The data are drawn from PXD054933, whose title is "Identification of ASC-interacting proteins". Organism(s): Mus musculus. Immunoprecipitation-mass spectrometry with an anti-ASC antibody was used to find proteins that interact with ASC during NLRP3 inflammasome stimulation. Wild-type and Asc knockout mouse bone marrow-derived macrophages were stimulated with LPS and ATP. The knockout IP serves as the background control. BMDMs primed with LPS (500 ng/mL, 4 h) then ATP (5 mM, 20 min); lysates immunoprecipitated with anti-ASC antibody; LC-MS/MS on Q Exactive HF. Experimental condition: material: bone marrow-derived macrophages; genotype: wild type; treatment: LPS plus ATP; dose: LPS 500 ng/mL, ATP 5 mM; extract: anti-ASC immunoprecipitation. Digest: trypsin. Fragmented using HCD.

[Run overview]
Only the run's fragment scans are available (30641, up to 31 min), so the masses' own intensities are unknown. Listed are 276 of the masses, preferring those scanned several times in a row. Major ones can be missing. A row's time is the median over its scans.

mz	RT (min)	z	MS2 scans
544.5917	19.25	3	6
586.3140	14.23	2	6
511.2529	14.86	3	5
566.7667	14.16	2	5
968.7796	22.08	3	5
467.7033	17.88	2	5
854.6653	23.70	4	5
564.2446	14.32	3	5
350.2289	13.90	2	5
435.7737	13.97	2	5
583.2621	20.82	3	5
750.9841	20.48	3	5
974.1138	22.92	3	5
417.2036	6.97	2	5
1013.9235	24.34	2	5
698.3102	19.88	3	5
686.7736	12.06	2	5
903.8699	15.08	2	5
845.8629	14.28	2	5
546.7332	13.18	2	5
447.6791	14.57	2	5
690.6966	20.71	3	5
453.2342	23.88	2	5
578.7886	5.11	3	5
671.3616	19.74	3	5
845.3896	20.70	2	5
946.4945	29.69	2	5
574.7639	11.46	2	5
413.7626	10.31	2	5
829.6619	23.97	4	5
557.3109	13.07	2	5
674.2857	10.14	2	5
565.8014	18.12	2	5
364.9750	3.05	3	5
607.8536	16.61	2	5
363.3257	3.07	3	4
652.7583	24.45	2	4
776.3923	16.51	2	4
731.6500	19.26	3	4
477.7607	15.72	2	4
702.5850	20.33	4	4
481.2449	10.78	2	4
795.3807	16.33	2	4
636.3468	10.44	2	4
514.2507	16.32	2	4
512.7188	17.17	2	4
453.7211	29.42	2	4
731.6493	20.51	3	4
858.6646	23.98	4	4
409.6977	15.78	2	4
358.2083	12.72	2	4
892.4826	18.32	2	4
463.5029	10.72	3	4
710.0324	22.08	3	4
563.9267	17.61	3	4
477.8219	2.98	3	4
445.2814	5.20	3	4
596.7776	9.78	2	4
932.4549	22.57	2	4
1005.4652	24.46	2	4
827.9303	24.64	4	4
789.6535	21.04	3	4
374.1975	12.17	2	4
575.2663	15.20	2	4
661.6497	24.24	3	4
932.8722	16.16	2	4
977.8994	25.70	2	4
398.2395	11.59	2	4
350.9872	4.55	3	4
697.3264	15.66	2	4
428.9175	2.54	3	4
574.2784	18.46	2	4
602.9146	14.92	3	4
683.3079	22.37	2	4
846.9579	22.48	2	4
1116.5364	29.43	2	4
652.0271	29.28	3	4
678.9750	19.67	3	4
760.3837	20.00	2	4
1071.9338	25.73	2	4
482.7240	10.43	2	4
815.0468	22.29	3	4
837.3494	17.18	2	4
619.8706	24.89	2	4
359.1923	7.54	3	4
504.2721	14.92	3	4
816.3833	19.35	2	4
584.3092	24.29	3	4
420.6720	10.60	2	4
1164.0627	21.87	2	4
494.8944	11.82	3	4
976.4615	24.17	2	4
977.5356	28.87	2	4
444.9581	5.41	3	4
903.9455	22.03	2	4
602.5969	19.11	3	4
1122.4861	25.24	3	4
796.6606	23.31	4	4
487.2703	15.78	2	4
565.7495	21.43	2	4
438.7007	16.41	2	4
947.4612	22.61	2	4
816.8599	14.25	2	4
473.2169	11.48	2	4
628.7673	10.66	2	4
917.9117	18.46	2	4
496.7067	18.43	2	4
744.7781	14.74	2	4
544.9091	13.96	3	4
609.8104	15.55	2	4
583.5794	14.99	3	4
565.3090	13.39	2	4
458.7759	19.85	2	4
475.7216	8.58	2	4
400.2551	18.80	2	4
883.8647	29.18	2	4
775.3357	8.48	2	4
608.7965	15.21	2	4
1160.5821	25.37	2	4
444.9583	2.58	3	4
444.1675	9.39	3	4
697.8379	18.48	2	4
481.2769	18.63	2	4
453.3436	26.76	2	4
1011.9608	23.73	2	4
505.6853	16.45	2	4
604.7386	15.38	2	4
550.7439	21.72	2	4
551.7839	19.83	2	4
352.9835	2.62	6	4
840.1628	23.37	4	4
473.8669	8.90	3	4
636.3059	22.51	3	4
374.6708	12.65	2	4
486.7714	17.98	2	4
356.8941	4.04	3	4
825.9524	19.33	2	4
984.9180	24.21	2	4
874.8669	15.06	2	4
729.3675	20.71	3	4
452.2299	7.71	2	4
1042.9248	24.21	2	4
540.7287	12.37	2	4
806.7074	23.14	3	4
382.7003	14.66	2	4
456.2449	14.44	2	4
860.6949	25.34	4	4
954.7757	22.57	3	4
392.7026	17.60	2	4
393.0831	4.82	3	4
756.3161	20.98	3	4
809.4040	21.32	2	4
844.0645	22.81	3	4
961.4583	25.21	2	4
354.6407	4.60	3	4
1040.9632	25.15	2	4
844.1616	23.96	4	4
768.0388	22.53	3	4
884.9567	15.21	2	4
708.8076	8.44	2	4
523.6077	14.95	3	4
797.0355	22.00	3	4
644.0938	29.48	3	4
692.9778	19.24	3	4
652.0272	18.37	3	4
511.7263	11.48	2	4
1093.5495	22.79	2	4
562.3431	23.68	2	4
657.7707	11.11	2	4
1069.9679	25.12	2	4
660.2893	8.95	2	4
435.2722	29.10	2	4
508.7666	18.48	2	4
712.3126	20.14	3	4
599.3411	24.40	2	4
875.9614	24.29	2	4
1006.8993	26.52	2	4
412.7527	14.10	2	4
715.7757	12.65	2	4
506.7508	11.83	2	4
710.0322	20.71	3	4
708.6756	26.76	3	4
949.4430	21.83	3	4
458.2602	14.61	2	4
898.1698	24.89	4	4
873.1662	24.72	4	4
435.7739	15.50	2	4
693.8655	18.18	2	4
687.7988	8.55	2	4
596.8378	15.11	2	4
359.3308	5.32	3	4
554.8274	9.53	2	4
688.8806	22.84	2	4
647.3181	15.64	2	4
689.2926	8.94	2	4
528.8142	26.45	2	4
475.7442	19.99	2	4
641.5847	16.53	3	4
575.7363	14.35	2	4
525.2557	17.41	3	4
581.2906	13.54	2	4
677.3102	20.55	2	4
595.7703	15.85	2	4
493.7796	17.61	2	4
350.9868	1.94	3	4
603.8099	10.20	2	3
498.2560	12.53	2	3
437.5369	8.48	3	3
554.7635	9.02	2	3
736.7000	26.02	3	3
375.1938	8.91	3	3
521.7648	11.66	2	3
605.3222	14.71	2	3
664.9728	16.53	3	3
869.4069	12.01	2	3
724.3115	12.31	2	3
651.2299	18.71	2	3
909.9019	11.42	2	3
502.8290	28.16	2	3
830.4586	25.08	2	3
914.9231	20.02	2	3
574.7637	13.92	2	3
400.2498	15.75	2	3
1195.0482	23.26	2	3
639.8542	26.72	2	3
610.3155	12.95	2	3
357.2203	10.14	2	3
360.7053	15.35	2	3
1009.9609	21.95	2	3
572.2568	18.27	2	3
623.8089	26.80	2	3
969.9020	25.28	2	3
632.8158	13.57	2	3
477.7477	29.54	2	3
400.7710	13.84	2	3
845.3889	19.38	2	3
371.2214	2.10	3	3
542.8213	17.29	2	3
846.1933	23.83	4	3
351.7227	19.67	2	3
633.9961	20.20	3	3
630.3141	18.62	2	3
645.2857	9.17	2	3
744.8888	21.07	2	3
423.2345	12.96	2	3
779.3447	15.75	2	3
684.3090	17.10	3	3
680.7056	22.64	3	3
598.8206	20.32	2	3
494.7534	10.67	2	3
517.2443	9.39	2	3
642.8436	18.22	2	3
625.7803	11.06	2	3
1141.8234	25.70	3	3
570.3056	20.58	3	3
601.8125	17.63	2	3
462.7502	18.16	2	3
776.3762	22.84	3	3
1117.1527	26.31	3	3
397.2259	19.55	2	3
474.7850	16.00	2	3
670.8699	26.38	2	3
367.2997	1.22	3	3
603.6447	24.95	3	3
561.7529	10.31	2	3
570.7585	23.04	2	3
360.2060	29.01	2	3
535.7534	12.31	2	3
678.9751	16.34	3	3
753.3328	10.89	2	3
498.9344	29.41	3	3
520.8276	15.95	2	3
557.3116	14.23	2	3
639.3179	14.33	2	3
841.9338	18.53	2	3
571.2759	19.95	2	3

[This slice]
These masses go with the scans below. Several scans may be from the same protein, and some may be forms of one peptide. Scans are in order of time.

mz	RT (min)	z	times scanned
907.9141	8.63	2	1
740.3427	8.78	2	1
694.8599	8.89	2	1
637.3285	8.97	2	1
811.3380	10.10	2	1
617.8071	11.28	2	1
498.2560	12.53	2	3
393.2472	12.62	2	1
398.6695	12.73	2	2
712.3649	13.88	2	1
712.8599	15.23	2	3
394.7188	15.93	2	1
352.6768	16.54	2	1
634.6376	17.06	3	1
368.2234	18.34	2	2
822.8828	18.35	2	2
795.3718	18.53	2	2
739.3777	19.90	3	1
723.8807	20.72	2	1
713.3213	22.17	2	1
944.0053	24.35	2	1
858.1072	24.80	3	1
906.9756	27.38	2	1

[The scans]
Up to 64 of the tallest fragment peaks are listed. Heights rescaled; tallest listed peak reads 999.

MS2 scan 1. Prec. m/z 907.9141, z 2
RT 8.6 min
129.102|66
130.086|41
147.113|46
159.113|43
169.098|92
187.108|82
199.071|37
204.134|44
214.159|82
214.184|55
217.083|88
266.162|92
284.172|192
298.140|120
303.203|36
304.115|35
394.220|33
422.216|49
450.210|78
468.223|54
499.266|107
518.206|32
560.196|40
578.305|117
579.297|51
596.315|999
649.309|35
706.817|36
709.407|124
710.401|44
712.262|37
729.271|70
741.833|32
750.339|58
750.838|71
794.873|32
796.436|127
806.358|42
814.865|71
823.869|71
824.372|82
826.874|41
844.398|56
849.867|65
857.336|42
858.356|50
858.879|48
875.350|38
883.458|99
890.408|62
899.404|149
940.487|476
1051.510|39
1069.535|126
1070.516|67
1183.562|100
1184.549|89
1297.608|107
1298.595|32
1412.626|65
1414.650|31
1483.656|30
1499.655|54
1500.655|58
Peak annotations: y1+ +K = 147.113, y2+ +H = 284.172, y4+ +SQ = 499.266, y5+ +P = 596.315, y6+ +L = 709.407, y7+ +S = 796.436, y8+ +S = 883.458, y9+ +G = 940.487, y10+ +E = 1069.535, y11+ +N = 1183.562, y12+ +N = 1297.608, y12++ = 649.309, y13+ +D = 1412.626, y13++ = 706.817, y14+ +S = 1499.655, y14++ = 750.339, y15++ +E = 814.865, b2+ +VS = 187.108, b5+ +ESD = 518.206, b8+ +NNE = 875.350, y1-H2O+ = 129.102, y1-NH3+ = 130.086, y2-H2O+ = 266.162, y3-H2O+ = 394.220, y5-H2O+ = 578.305, y5-NH3+ = 579.297, y10-H2O+ = 1051.510, y14-NH3++ = 741.833, y15-NH3++ = 806.358, y16-NH3++ = 849.867, b2-H2O+ = 169.098, b3-H2O+ = 298.140, b7-NH3+ = 729.271, b8-H2O+ = 857.336, a2+ = 159.113, parent-NH3++ = 899.404, internal SE-H2O = 199.071, internal SE = 217.083, internal SES = 304.115, internal PSQH = 450.210, y14++ isotope = 750.838, y14+ isotope = 1500.655
Best match: VSESDNNEGSSLPSQHK [firm]
Source protein: FYN-binding protein 1 (Fyb1, O35601)

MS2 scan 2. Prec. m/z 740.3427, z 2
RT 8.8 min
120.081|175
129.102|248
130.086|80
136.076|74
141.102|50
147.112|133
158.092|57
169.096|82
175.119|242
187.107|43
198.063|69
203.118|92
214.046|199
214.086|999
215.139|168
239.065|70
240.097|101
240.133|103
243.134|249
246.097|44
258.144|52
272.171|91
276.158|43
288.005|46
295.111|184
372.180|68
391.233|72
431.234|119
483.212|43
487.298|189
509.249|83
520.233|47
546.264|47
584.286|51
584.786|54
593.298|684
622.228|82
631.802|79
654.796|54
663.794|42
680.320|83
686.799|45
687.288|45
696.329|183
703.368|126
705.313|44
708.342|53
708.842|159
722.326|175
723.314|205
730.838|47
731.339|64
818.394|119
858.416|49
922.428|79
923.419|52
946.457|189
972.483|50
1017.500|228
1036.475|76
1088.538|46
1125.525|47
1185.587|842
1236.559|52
Peak annotations: y1+ +R = 175.119, y2+ +P = 272.171, y4+ +SK = 487.298, y6+ +TD = 703.368, y7+ +D = 818.394, y8+ +Q = 946.457, y9+ +A = 1017.500, y9++ = 509.249, y10+ +A = 1088.538, y11+ +P = 1185.587, y11++ = 593.298, b2+ +FM[+15.9949] = 295.111, y1-NH3+ = 158.092, y11-H2O++ = 584.286, y11-NH3++ = 584.786, parent-H2O++ = 731.339, internal PA-CO = 141.102, internal PA = 169.096, internal PAA = 240.133, imm F = 120.081
Best match: FM[+15.9949]PAAQDTDSKPR [good]
Source protein: FYN-binding protein 1 (Fyb1, O35601)

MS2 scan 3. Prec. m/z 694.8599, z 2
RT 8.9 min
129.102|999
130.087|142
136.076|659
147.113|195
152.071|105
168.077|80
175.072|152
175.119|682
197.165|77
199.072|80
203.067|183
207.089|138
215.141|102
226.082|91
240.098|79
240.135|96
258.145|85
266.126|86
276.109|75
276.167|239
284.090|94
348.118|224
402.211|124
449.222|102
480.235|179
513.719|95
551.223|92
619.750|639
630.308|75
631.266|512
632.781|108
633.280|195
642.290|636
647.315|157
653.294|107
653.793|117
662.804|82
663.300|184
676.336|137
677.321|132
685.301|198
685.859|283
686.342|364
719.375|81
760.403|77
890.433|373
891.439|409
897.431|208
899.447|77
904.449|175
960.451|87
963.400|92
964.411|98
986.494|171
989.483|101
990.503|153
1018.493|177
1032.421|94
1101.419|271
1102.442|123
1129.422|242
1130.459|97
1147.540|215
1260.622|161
Peak annotations: y1+ +R = 175.119, y5+ = 647.315, y6+ +I = 760.403, y8+ +GS = 904.449, y9+ +N = 1018.493, y10+ +E = 1147.540, y11+ +L = 1260.622, parent-H2O++ = 685.859, parent-NH3++ = 686.342
Best match: KLENGSITQNER [firm]
Source protein: Inositol 1,4,5-trisphosphate-gated calcium channel ITPR2 (Itpr2, Q9Z329)

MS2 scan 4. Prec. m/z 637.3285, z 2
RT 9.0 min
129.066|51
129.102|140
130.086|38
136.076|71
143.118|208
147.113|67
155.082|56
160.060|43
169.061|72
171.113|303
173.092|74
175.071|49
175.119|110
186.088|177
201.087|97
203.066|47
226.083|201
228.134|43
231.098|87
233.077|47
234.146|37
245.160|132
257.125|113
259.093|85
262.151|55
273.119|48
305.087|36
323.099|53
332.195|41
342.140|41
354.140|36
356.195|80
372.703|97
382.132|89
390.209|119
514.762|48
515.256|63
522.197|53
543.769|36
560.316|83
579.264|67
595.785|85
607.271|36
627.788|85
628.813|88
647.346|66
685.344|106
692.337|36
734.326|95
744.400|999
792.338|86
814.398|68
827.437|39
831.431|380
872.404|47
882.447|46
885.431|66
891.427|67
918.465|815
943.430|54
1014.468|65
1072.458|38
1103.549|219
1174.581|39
Peak annotations: y1+ +R = 175.119, y2+ +S = 262.151, y3+ +Q = 390.209, y5+ +GI = 560.316, y6+ +S = 647.346, y7+ +P = 744.400, y7++ = 372.703, y8+ +S = 831.431, y9+ +S = 918.465, y11+ +GQ = 1103.549, y12+ +A = 1174.581, b2+ +VA = 171.113, b3+ +G = 228.134, b4+ +Q = 356.195, y8-NH3+ = 814.398, y10-H2O++ = 514.762, y10-NH3++ = 515.256, a2+ = 143.118, parent-NH3++ = 628.813, internal AG = 129.066, internal SS = 175.071, internal GQ = 186.088, internal AGQ = 257.125, internal GQS = 273.119
Best match: VAGQSSPSGIQSR [firm]
Source protein: FYN-binding protein 1 (Fyb1, O35601)

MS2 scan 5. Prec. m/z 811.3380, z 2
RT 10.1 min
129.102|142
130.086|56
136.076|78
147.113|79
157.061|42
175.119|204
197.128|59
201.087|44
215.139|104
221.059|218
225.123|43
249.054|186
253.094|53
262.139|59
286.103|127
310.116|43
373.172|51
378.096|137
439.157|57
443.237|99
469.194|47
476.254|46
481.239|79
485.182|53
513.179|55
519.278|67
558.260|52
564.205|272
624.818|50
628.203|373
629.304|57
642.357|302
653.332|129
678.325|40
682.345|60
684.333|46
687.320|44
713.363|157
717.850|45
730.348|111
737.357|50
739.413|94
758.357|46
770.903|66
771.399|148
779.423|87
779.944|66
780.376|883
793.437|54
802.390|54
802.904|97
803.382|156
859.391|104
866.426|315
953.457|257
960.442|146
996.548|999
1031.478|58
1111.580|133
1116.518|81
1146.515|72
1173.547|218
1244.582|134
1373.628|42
Peak annotations: y1+ +K = 147.113, y2+ +D = 262.139, y4+ +KE = 519.278, y5+ +Y = 682.345, y7+ +PS = 866.426, y8+ +S = 953.457, y9+ +Y = 1116.518, y10+ +G = 1173.547, y11+ +A = 1244.582, y12+ +E = 1373.628, y12++ = 687.320, b2+ +SC[+58.0055] = 249.054, b3+ +E = 378.096, y1-H2O+ = 129.102, y1-NH3+ = 130.086, y3-H2O+ = 373.172, a2+ = 221.059, internal PSYK = 476.254, imm Y = 136.076
Best match: SC[+58.0055]EAGYSPSYKEDK [good]
Source protein: Cathepsin B (Ctsb, P10605)

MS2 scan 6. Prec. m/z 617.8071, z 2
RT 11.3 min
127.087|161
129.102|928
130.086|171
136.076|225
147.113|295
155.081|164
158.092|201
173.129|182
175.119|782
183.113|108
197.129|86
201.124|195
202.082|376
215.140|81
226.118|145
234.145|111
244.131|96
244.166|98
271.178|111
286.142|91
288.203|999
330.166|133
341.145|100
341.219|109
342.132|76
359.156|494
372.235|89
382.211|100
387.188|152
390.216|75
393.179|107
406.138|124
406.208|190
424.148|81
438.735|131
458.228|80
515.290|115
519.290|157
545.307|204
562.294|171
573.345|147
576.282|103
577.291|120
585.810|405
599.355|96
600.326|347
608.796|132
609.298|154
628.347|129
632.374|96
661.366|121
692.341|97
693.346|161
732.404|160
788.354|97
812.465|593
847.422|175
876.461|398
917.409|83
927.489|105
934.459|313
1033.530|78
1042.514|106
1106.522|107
Peak annotations: y1+ +R = 175.119, y4+ +SSG = 406.208, y5+ +L = 519.290, y6+ +L = 632.374, y8+ +PM[+15.9949] = 876.461, y8++ = 438.735, y10+ +DD = 1106.522, b2+ +KD = 244.131, b3+ +D = 359.156, y1-NH3+ = 158.092, y8-CH4SO+ = 812.465, y9-CH4SO+ = 927.489, y10-CH4SO+ = 1042.514, b2-H2O+ = 226.118, b3-H2O+ = 341.145, b3-NH3+ = 342.132, parent-CH4SO++ = 585.810, parent-H2O++ = 608.796, parent-NH3++ = 609.298
Best match: KDDPM[+15.9949]LLSSGR [firm]
Source protein: Protein-L-isoaspartate(D-aspartate) O-methyltransferase (Pcmt1, P23506)

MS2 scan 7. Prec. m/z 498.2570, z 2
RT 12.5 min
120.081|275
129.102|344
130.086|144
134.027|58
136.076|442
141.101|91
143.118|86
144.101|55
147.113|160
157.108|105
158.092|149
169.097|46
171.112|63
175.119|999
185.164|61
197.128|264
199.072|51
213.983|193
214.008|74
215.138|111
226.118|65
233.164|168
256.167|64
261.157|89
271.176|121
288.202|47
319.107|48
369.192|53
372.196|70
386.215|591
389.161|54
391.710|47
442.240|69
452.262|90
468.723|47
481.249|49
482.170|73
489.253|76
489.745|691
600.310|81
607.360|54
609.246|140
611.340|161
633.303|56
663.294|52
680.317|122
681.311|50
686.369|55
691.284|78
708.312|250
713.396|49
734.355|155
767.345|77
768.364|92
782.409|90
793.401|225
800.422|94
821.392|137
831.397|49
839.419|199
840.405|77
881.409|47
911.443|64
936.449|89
Peak annotations: y1+ +R = 175.119, y2+ +L = 288.202, y5+ +YGV = 607.360, y6+ +C[+58.0055] = 768.364, y7+ +A = 839.419, b3+ +RAC[+58.0055] = 389.161, b5+ +YG = 609.246, b6+ +V = 708.312, b7+ +L = 821.392, y1-H2O+ = 157.108, y1-NH3+ = 158.092, y2-NH3+ = 271.176, b6-NH3+ = 691.284, a6+ = 680.317, a7+ = 793.401, parent-H2O++ = 489.253, parent-NH3++ = 489.745, imm Y = 136.076
Best match: RAC[+58.0055]YGVLR [good]
Source protein: Small ribosomal subunit protein uS3 (Rps3, P62908)

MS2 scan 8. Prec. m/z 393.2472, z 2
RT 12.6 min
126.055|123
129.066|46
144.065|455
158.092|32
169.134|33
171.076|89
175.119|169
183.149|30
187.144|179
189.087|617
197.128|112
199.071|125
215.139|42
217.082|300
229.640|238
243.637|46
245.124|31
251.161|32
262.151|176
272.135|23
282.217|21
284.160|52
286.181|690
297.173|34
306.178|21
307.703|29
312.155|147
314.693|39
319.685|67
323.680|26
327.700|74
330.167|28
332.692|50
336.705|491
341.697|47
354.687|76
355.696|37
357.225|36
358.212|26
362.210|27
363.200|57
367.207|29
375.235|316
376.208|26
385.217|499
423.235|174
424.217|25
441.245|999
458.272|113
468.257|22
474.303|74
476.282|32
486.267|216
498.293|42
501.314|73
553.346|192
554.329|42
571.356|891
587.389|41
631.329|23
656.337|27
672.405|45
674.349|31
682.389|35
Peak annotations: y1+ +R = 175.119, y2+ +S = 262.151, y3+ +L = 375.235, y4+ +T = 476.282, y6+ +PV = 672.405, y6++ = 336.705, y1-NH3+ = 158.092, y2-NH3+ = 245.124, y3-H2O+ = 357.225, y3-NH3+ = 358.212, y4-H2O+ = 458.272, y4-H2O++ = 229.640, y6-H2O++ = 327.700, a2+ = 183.149, a3+ = 282.217, internal PVTLS = 498.293
Best match: IPVTLSR [good]
Source protein: Neurensin-1 (Nrsn1, P97799)

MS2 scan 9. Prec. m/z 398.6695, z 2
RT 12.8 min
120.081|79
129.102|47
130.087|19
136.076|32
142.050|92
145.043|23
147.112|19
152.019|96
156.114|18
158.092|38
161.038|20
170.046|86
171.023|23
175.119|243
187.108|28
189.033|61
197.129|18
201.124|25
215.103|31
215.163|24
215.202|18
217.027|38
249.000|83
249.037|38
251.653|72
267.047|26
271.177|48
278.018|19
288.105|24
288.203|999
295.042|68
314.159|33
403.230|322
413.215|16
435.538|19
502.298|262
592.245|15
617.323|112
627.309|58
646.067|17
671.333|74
Peak annotations: none made
Best match: unidentified

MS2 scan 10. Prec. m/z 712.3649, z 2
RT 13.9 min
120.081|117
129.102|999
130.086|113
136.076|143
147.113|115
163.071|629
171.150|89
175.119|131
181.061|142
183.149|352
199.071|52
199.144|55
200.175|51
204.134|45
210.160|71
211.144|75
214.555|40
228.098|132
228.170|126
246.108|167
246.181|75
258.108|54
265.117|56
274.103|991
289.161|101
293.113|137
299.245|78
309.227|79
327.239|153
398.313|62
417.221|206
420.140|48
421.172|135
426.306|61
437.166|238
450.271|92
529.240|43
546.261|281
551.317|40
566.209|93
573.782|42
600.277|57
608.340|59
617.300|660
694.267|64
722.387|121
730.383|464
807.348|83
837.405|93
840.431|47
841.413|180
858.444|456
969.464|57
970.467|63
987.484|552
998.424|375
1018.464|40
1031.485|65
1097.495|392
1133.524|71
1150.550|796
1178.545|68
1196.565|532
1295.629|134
Peak annotations: y1+ +K = 147.113, y2+ +V = 246.181, y4+ +GF = 450.271, y5+ +T = 551.317, y6+ +G = 608.340, y7+ +N = 722.387, y8+ +D = 837.405, y9+ +C[+58.0055] = 998.424, y10+ +V = 1097.495, y11+ +V = 1196.565, y12+ +V = 1295.629, b2+ +KV = 228.170, b3+ +V = 327.239, b4+ +V = 426.306, b10+ = 1031.485, b11+ +F = 1178.545, y1-H2O+ = 129.102, y1-NH3+ = 130.086, b2-H2O+ = 210.160, b2-NH3+ = 211.144, b3-H2O+ = 309.227, a2+ = 200.175, a3+ = 299.245, a4+ = 398.313, a11+ = 1150.550, imm F = 120.081
Best match: KVVVC[+58.0055]DNGTGFVK [good]
Source protein: Actin-related protein 2 (Actr2, P61161)

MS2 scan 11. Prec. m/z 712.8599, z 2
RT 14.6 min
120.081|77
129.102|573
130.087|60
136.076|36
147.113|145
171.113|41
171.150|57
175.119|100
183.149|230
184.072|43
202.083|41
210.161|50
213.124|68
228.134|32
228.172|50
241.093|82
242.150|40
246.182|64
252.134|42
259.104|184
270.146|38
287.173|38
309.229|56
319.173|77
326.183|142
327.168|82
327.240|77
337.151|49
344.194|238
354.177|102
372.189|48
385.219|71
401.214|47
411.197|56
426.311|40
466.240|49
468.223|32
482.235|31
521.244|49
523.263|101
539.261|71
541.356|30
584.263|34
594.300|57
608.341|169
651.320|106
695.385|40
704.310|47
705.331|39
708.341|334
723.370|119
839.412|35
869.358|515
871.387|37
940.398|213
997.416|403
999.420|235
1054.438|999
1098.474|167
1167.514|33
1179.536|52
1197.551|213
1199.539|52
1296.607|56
Compared with scan 10, the neutral mass is about 0.99 Da heavier. Shared peaks include that scan's b2+, b3+, b4+, y1+, y2+ and y6+. Moved by the same mass: that scan's b11+ to 1179.536, y7+ to 723.370, y9+ to 999.420, y10+ to 1098.474, y11+ to 1197.551.
Peak annotations: y1+ +K = 147.113, y2+ +V = 246.182, y6+ = 608.341, y7+ +N[+0.9840] = 723.370, y9+ +C[+58.0055]D = 999.420, y10+ +V = 1098.474, y11+ +V = 1197.551, y12+ +V = 1296.607, b2+ +KV = 228.172, b3+ +V = 327.240, b4+ +V = 426.311, b11+ = 1179.536, y1-H2O+ = 129.102, y1-NH3+ = 130.087, b2-H2O+ = 210.161, b3-H2O+ = 309.229, imm F = 120.081
Best match: KVVVC[+58.0055]DN[+0.9840]GTGFVK [good]
Source protein: Actin-related protein 2 (Actr2, P61161)

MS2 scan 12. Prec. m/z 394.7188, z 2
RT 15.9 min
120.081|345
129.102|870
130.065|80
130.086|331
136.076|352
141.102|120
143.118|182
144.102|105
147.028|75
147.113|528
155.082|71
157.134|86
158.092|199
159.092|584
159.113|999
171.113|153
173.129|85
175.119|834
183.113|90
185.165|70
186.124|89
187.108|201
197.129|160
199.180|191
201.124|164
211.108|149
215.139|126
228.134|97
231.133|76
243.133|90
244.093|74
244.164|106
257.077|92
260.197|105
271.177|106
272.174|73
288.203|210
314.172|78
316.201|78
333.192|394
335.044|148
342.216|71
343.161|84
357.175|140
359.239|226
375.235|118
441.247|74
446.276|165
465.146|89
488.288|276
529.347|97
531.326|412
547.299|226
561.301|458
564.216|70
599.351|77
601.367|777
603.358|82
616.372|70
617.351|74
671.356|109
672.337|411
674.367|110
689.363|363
Peak annotations: none made
Best match: unassigned

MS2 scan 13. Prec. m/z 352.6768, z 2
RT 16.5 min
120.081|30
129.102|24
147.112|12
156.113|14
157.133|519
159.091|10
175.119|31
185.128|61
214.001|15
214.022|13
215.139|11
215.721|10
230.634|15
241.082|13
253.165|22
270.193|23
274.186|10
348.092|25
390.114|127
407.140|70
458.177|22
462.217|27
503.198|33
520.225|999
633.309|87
Peak annotations: none made
Best match: no reliable match

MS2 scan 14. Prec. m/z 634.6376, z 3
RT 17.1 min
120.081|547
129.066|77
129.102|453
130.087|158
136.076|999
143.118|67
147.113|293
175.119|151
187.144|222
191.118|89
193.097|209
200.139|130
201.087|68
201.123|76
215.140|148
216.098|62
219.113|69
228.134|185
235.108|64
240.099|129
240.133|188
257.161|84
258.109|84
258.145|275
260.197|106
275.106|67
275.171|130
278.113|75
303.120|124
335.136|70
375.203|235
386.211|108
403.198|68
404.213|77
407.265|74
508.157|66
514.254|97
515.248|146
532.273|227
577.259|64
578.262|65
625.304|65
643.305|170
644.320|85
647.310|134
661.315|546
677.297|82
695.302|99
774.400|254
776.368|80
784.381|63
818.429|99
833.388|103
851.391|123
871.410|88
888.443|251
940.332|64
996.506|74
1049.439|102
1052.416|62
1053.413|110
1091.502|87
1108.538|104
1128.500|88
Peak annotations: y1+ +K = 147.113, y2+ +Q = 275.171, y3+ +E = 404.213, y4+ +Q = 532.273, y5+ +E = 661.315, y6+ +I = 774.400, y7+ +N = 888.443, y9+ +GY = 1108.538, b2+ +EK = 258.145, b5+ +LC[+58.0055]Y = 695.302, b7+ +VG = 851.391, b9+ +YN = 1128.500, y1-H2O+ = 129.102, y1-NH3+ = 130.087, y2-H2O+ = 257.161, y4-NH3+ = 515.248, y5-H2O+ = 643.305, y7-NH3+ = 871.410, y9-NH3+ = 1091.502, b2-H2O+ = 240.133, b4-NH3++ = 258.109, b5-H2O+ = 677.297, b6-H2O+ = 776.368, b7-H2O+ = 833.388, internal NI-CO = 200.139, internal NI = 228.134, internal LC[+58.0055] = 275.106, internal YN = 278.113, internal GYN = 335.136, internal KLC[+58.0055] = 403.198, imm Y = 136.076
Best match: EKLC[+58.0055]YVGYNIEQEQK [good]
Source protein: Actin-related protein 2 (Actr2, P61161)

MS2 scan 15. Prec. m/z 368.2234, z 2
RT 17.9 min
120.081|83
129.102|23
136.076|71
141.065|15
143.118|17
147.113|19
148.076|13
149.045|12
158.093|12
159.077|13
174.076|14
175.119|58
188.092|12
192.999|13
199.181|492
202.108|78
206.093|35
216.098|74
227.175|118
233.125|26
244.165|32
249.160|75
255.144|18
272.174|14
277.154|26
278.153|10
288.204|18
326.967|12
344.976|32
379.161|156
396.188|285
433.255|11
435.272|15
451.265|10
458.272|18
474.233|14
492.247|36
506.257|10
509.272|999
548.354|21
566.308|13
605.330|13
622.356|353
Peak annotations: y1+ +K = 147.113, y5+ = 509.272, y6+ +L = 622.356, b2+ +LL = 227.175, y1-H2O+ = 129.102, y2-NH3+ = 277.154, y5-NH3+ = 492.247, y6-NH3+ = 605.330, a2+ = 199.181, internal SGA = 216.098, imm F = 120.081
Best match: LLSGAFK [fair]
Source protein: Forkhead box protein J1 (Foxj1, Q61660), if the peptide is right

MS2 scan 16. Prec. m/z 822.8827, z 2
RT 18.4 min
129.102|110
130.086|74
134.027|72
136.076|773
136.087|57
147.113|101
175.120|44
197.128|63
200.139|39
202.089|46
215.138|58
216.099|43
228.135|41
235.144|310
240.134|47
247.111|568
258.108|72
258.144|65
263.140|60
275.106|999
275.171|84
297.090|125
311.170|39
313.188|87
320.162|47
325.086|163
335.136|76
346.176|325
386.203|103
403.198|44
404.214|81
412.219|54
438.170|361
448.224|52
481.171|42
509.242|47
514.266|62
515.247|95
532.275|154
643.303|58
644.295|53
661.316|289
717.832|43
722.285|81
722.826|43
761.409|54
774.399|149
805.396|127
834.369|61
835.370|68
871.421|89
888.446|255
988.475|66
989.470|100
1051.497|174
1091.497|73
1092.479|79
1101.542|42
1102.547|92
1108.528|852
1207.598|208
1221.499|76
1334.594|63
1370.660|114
Compared with scan 14, the neutral mass is about 257.14 Da lighter. The peaks in common include that scan's y1+, y2+, y3+, y4+, y5+, y6+, y7+ and y9+. Moved by the same mass: that scan's b5+ to 438.170 (b3+ here).
Peak annotations: y1+ +K = 147.113, y2+ +Q = 275.171, y3+ +E = 404.214, y4+ +Q = 532.275, y5+ +E = 661.316, y6+ +I = 774.399, y7+ +N = 888.446, y8+ +Y = 1051.497, y9+ +G = 1108.528, y10+ +V = 1207.598, y11+ +Y = 1370.660, b2+ +LC[+58.0055] = 275.106, b3+ +Y = 438.170, y1-H2O+ = 129.102, y1-NH3+ = 130.086, y2-NH3+ = 258.144, y3-H2O+ = 386.203, y4-H2O+ = 514.266, y4-NH3+ = 515.247, y5-H2O+ = 643.303, y5-NH3+ = 644.295, y7-NH3+ = 871.421, y9-NH3+ = 1091.497, a2+ = 247.111, internal NI-CO = 200.139, internal NI = 228.135, internal YV-CO = 235.144, internal EQ = 258.108, internal YV = 263.140, internal C[+58.0055]Y-CO = 297.090, internal YVG = 320.162, internal C[+58.0055]Y = 325.086, internal GYN = 335.136, imm Y = 136.076
Best match: LC[+58.0055]YVGYNIEQEQK [good]
Source protein: Actin-related protein 2 (Actr2, P61161)

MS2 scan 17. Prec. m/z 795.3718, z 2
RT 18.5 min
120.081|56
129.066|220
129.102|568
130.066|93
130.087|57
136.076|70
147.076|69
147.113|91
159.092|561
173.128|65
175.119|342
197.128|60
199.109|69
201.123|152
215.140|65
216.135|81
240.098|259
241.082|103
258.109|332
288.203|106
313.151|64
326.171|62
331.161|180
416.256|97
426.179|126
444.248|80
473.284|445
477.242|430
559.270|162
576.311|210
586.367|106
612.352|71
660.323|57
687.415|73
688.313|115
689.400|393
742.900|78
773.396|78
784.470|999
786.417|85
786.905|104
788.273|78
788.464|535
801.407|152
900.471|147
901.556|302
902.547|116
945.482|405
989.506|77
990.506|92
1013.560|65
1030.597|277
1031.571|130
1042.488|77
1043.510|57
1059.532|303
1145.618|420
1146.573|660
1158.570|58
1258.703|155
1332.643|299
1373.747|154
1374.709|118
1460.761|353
Peak annotations: y1+ +R = 175.119, y2+ +I = 288.203, y3+ +Q = 416.256, y4+ +G = 473.284, y5+ +I = 586.367, y6+ +T = 687.415, y7+ +P = 784.470, y8+ +C[+58.0055] = 945.482, y9+ +N = 1059.532, y11+ +WS = 1332.643, b2+ +EQ = 258.109, y9-NH3+ = 1042.488, b2-H2O+ = 240.098, b2-NH3+ = 241.082, b3-H2O+ = 426.179, b6-H2O+ = 788.273, internal TI-H2O = 197.128, internal PT = 199.109, internal TI = 215.140, imm W = 159.092
Best match: EQWSNC[+58.0055]PTIGQIR [good]
Source protein: Cathepsin B (Ctsb, P10605)

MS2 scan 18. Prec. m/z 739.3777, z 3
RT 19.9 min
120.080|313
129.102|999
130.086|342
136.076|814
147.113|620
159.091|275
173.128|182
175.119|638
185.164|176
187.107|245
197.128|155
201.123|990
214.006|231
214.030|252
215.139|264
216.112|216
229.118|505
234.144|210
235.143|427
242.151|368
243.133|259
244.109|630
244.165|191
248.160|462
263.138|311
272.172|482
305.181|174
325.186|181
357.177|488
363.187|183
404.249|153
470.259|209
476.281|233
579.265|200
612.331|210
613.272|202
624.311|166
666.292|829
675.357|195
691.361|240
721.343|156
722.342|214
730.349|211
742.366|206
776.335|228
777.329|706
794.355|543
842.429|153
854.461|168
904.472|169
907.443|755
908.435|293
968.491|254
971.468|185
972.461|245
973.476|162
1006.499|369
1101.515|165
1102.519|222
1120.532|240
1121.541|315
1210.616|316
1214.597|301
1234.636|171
Peak annotations: y1+ +K = 147.113, y2+ +T = 248.160, y3+ +D = 363.187, y5+ +TD = 579.265, y6+ +S = 666.292, y7+ +Q = 794.355, y8+ +I = 907.443, y9+ +V = 1006.499, b2+ +DL = 229.118, b3+ +Q = 357.177, b4+ +I = 470.259, b9+ = 968.491, b11+ +LE = 1210.616, y1-H2O+ = 129.102, y1-NH3+ = 130.086, y7-H2O+ = 776.335, y7-NH3+ = 777.329, a2+ = 201.123
Best match: DLQIKPGESLEVIQSTDDTK [firm]
Source protein: FYN-binding protein 1 (Fyb1, O35601)

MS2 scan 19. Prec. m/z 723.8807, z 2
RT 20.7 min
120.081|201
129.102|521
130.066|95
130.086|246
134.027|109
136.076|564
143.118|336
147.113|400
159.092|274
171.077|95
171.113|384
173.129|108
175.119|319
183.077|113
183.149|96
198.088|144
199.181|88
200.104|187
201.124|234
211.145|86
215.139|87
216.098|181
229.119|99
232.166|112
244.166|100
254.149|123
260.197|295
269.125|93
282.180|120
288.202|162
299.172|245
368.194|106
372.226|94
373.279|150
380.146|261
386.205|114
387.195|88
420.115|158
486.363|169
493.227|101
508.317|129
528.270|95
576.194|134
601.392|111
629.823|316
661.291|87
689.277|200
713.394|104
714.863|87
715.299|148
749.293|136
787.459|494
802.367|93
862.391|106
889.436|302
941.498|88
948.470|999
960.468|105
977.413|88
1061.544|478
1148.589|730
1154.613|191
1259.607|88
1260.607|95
Peak annotations: y1+ +K = 147.113, y2+ +I = 260.197, y3+ +I = 373.279, y4+ +L = 486.363, y5+ +D = 601.392, y7+ +GE = 787.459, y8+ +C[+58.0055] = 948.470, y9+ +L = 1061.544, y10+ +S = 1148.589, b2+ +VA = 171.113, b3+ +Q = 299.172, b4+ +S = 386.205, y1-H2O+ = 129.102, y1-NH3+ = 130.086, y11-NH3+ = 1259.607, y11-H2O++ = 629.823, b4-H2O+ = 368.194, a2+ = 143.118, internal SL-CO = 173.129, internal QS-H2O = 198.088, internal AQ = 200.104, internal SL = 201.124, internal QS = 216.098, internal DL = 229.119, y11-NH3+ isotope = 1260.607
Best match: VAQSLC[+58.0055]GEDLIIK [good]
Source protein: TAR DNA-binding protein 43 (Tardbp, Q921F2)

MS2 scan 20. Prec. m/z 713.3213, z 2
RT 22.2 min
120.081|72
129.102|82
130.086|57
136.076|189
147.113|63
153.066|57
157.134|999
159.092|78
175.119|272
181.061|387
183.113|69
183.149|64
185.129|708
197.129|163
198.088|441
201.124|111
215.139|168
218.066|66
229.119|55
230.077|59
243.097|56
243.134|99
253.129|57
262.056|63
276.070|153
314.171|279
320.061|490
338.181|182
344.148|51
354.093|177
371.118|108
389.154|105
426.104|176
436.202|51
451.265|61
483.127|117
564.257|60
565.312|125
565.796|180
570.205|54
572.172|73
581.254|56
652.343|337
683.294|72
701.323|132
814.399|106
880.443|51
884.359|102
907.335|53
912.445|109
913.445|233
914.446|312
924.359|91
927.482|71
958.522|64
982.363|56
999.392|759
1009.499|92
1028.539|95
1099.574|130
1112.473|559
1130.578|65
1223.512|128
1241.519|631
Peak annotations: none made
Best match: no peptide assigned

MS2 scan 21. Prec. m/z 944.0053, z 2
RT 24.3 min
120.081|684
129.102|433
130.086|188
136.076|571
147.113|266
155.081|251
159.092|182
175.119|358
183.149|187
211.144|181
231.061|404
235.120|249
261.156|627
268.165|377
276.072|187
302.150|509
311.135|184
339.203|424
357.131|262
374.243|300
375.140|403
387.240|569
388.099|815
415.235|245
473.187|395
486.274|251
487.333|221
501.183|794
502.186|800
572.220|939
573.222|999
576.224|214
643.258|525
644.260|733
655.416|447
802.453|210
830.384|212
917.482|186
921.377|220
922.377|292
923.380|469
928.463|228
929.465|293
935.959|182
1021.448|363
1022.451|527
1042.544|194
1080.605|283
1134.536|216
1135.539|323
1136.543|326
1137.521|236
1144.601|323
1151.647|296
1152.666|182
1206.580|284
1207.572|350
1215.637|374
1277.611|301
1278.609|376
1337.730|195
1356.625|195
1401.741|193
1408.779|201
Peak annotations: y1+ +R = 175.119, y7+ = 802.453, y8+ +D = 917.482, y10+ +QV = 1144.601, y11+ +A = 1215.637
Best match: ANAKSTVAQVDTAVDQLR [tentative]
Source protein: cAMP factor (Q3UNR7), if the peptide is right

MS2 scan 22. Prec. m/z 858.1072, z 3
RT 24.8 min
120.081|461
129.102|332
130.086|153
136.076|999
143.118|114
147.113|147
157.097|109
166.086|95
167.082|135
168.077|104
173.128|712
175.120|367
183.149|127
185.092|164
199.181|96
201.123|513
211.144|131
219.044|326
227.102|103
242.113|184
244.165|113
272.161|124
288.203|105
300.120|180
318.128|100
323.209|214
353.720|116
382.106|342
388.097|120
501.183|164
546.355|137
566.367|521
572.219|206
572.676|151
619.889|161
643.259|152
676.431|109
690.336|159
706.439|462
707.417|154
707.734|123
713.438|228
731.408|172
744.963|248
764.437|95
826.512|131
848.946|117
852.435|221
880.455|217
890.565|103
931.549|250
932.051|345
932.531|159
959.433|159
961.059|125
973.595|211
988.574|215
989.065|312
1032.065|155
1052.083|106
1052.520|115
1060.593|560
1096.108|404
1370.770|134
Peak annotations: y1+ +R = 175.120, y2+ +I = 288.203, y10++ = 546.355, y11++ +F = 619.889, y12++ +I = 676.431, y13++ +H = 744.963, y16++ +FPE = 931.549, y17++ +N = 988.574, y18++ +S = 1032.065, y19++ +G = 1060.593, y20++ +A = 1096.108, b2+ +C[+58.0055]G = 219.044, b3+ +Y = 382.106, y19-NH3++ = 1052.083, parent-NH3+++ = 852.435, imm F = 120.081, imm Y = 136.076, y16++ isotope = 932.051
Best match: C[+58.0055]GYAGSNFPEHIFPALVGRPIIR [good]
Source protein: Actin-related protein 2 (Actr2, P61161)

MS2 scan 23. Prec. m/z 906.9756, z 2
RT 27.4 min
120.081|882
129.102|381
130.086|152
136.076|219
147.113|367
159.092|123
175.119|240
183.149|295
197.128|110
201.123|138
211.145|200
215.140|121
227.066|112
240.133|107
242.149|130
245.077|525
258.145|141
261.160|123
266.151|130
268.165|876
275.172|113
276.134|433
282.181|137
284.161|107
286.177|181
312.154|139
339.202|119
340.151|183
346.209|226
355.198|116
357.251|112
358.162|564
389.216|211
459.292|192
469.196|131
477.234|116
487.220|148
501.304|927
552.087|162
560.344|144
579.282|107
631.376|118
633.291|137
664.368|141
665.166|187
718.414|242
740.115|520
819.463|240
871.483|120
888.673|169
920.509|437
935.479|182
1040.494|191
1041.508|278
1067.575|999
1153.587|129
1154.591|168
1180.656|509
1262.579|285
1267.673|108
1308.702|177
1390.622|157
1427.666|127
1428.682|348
Peak annotations: y1+ +K = 147.113, y2+ +Q = 275.172, y3+ +A = 346.209, y4+ +L = 459.292, y5+ +T = 560.344, y6+ +A = 631.376, y7+ +S = 718.414, y8+ +T = 819.463, y9+ +T = 920.509, y10+ +F = 1067.575, y11+ +I = 1180.656, y12+ +Q = 1308.702, b2+ +ED = 245.077, b3+ +L = 358.162, b5+ +FQ = 633.291, y1-H2O+ = 129.102, y1-NH3+ = 130.086, y2-NH3+ = 258.145, b2-H2O+ = 227.066, b3-H2O+ = 340.151, b4-H2O+ = 487.220, internal TL-H2O = 197.128, internal TL = 215.140, internal QI = 242.149, internal LF = 261.160, internal ATL-H2O = 268.165, internal FQ = 276.134, internal ATL = 286.177, internal LFQ = 389.216, imm F = 120.081
Best match: EDLFQIFTTSATLAQK [firm]
Source protein: Inactive tyrosine-protein kinase PEAK1 (Peak1, Q69Z38)

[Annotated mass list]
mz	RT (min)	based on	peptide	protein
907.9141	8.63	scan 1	VSESDNNEGSSLPSQHK	Fyb1
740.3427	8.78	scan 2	FM[+15.9949]PAAQDTDSKPR	Fyb1
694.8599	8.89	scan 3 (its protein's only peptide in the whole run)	KLENGSITQNER	Itpr2 (rests on one peptide)
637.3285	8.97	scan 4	VAGQSSPSGIQSR	Fyb1
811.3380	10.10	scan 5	SC[+58.0055]EAGYSPSYKEDK	Ctsb
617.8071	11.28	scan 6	KDDPM[+15.9949]LLSSGR	Pcmt1
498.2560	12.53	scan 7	RAC[+58.0055]YGVLR	Rps3
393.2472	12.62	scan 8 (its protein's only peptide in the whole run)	IPVTLSR	Nrsn1 (rests on one peptide)
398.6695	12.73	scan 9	unassigned	-
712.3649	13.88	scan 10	KVVVC[+58.0055]DNGTGFVK	Actr2
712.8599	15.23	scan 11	KVVVC[+58.0055]DN[+0.9840]GTGFVK	Actr2
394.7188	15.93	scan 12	unassigned	-
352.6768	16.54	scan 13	unassigned	-
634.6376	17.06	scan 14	EKLC[+58.0055]YVGYNIEQEQK	Actr2
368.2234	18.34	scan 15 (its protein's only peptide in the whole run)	LLSGAFK (uncertain)	Foxj1, if the peptide is right (rests on one peptide)
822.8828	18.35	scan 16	LC[+58.0055]YVGYNIEQEQK	Actr2
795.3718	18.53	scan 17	EQWSNC[+58.0055]PTIGQIR	Ctsb
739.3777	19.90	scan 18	DLQIKPGESLEVIQSTDDTK	Fyb1
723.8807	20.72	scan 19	VAQSLC[+58.0055]GEDLIIK	Tardbp
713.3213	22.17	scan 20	unassigned	-
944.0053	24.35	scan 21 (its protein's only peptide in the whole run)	ANAKSTVAQVDTAVDQLR (uncertain)	cAMP factor (Q3UNR7), if the peptide is right (rests on one peptide)
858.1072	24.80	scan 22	C[+58.0055]GYAGSNFPEHIFPALVGRPIIR	Actr2
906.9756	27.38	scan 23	EDLFQIFTTSATLAQK	Peak1

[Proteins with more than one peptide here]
- Scans 1, 2, 4 and 18: 4 peptides of FYN-binding protein 1 (Fyb1, O35601). These scans cover residues 23-35, 178-190, 662-678 and 762-781 of its 819 residues.
- Scans 5 and 17: 2 peptides of Cathepsin B (Ctsb, P10605). These scans cover residues 88-100 and 210-223 of its 339 residues.
- Scans 10, 11, 14, 16 and 22: 4 peptides of Actin-related protein 2 (Actr2, P61161). These scans cover residues 7-42 and 218-232 of its 394 residues.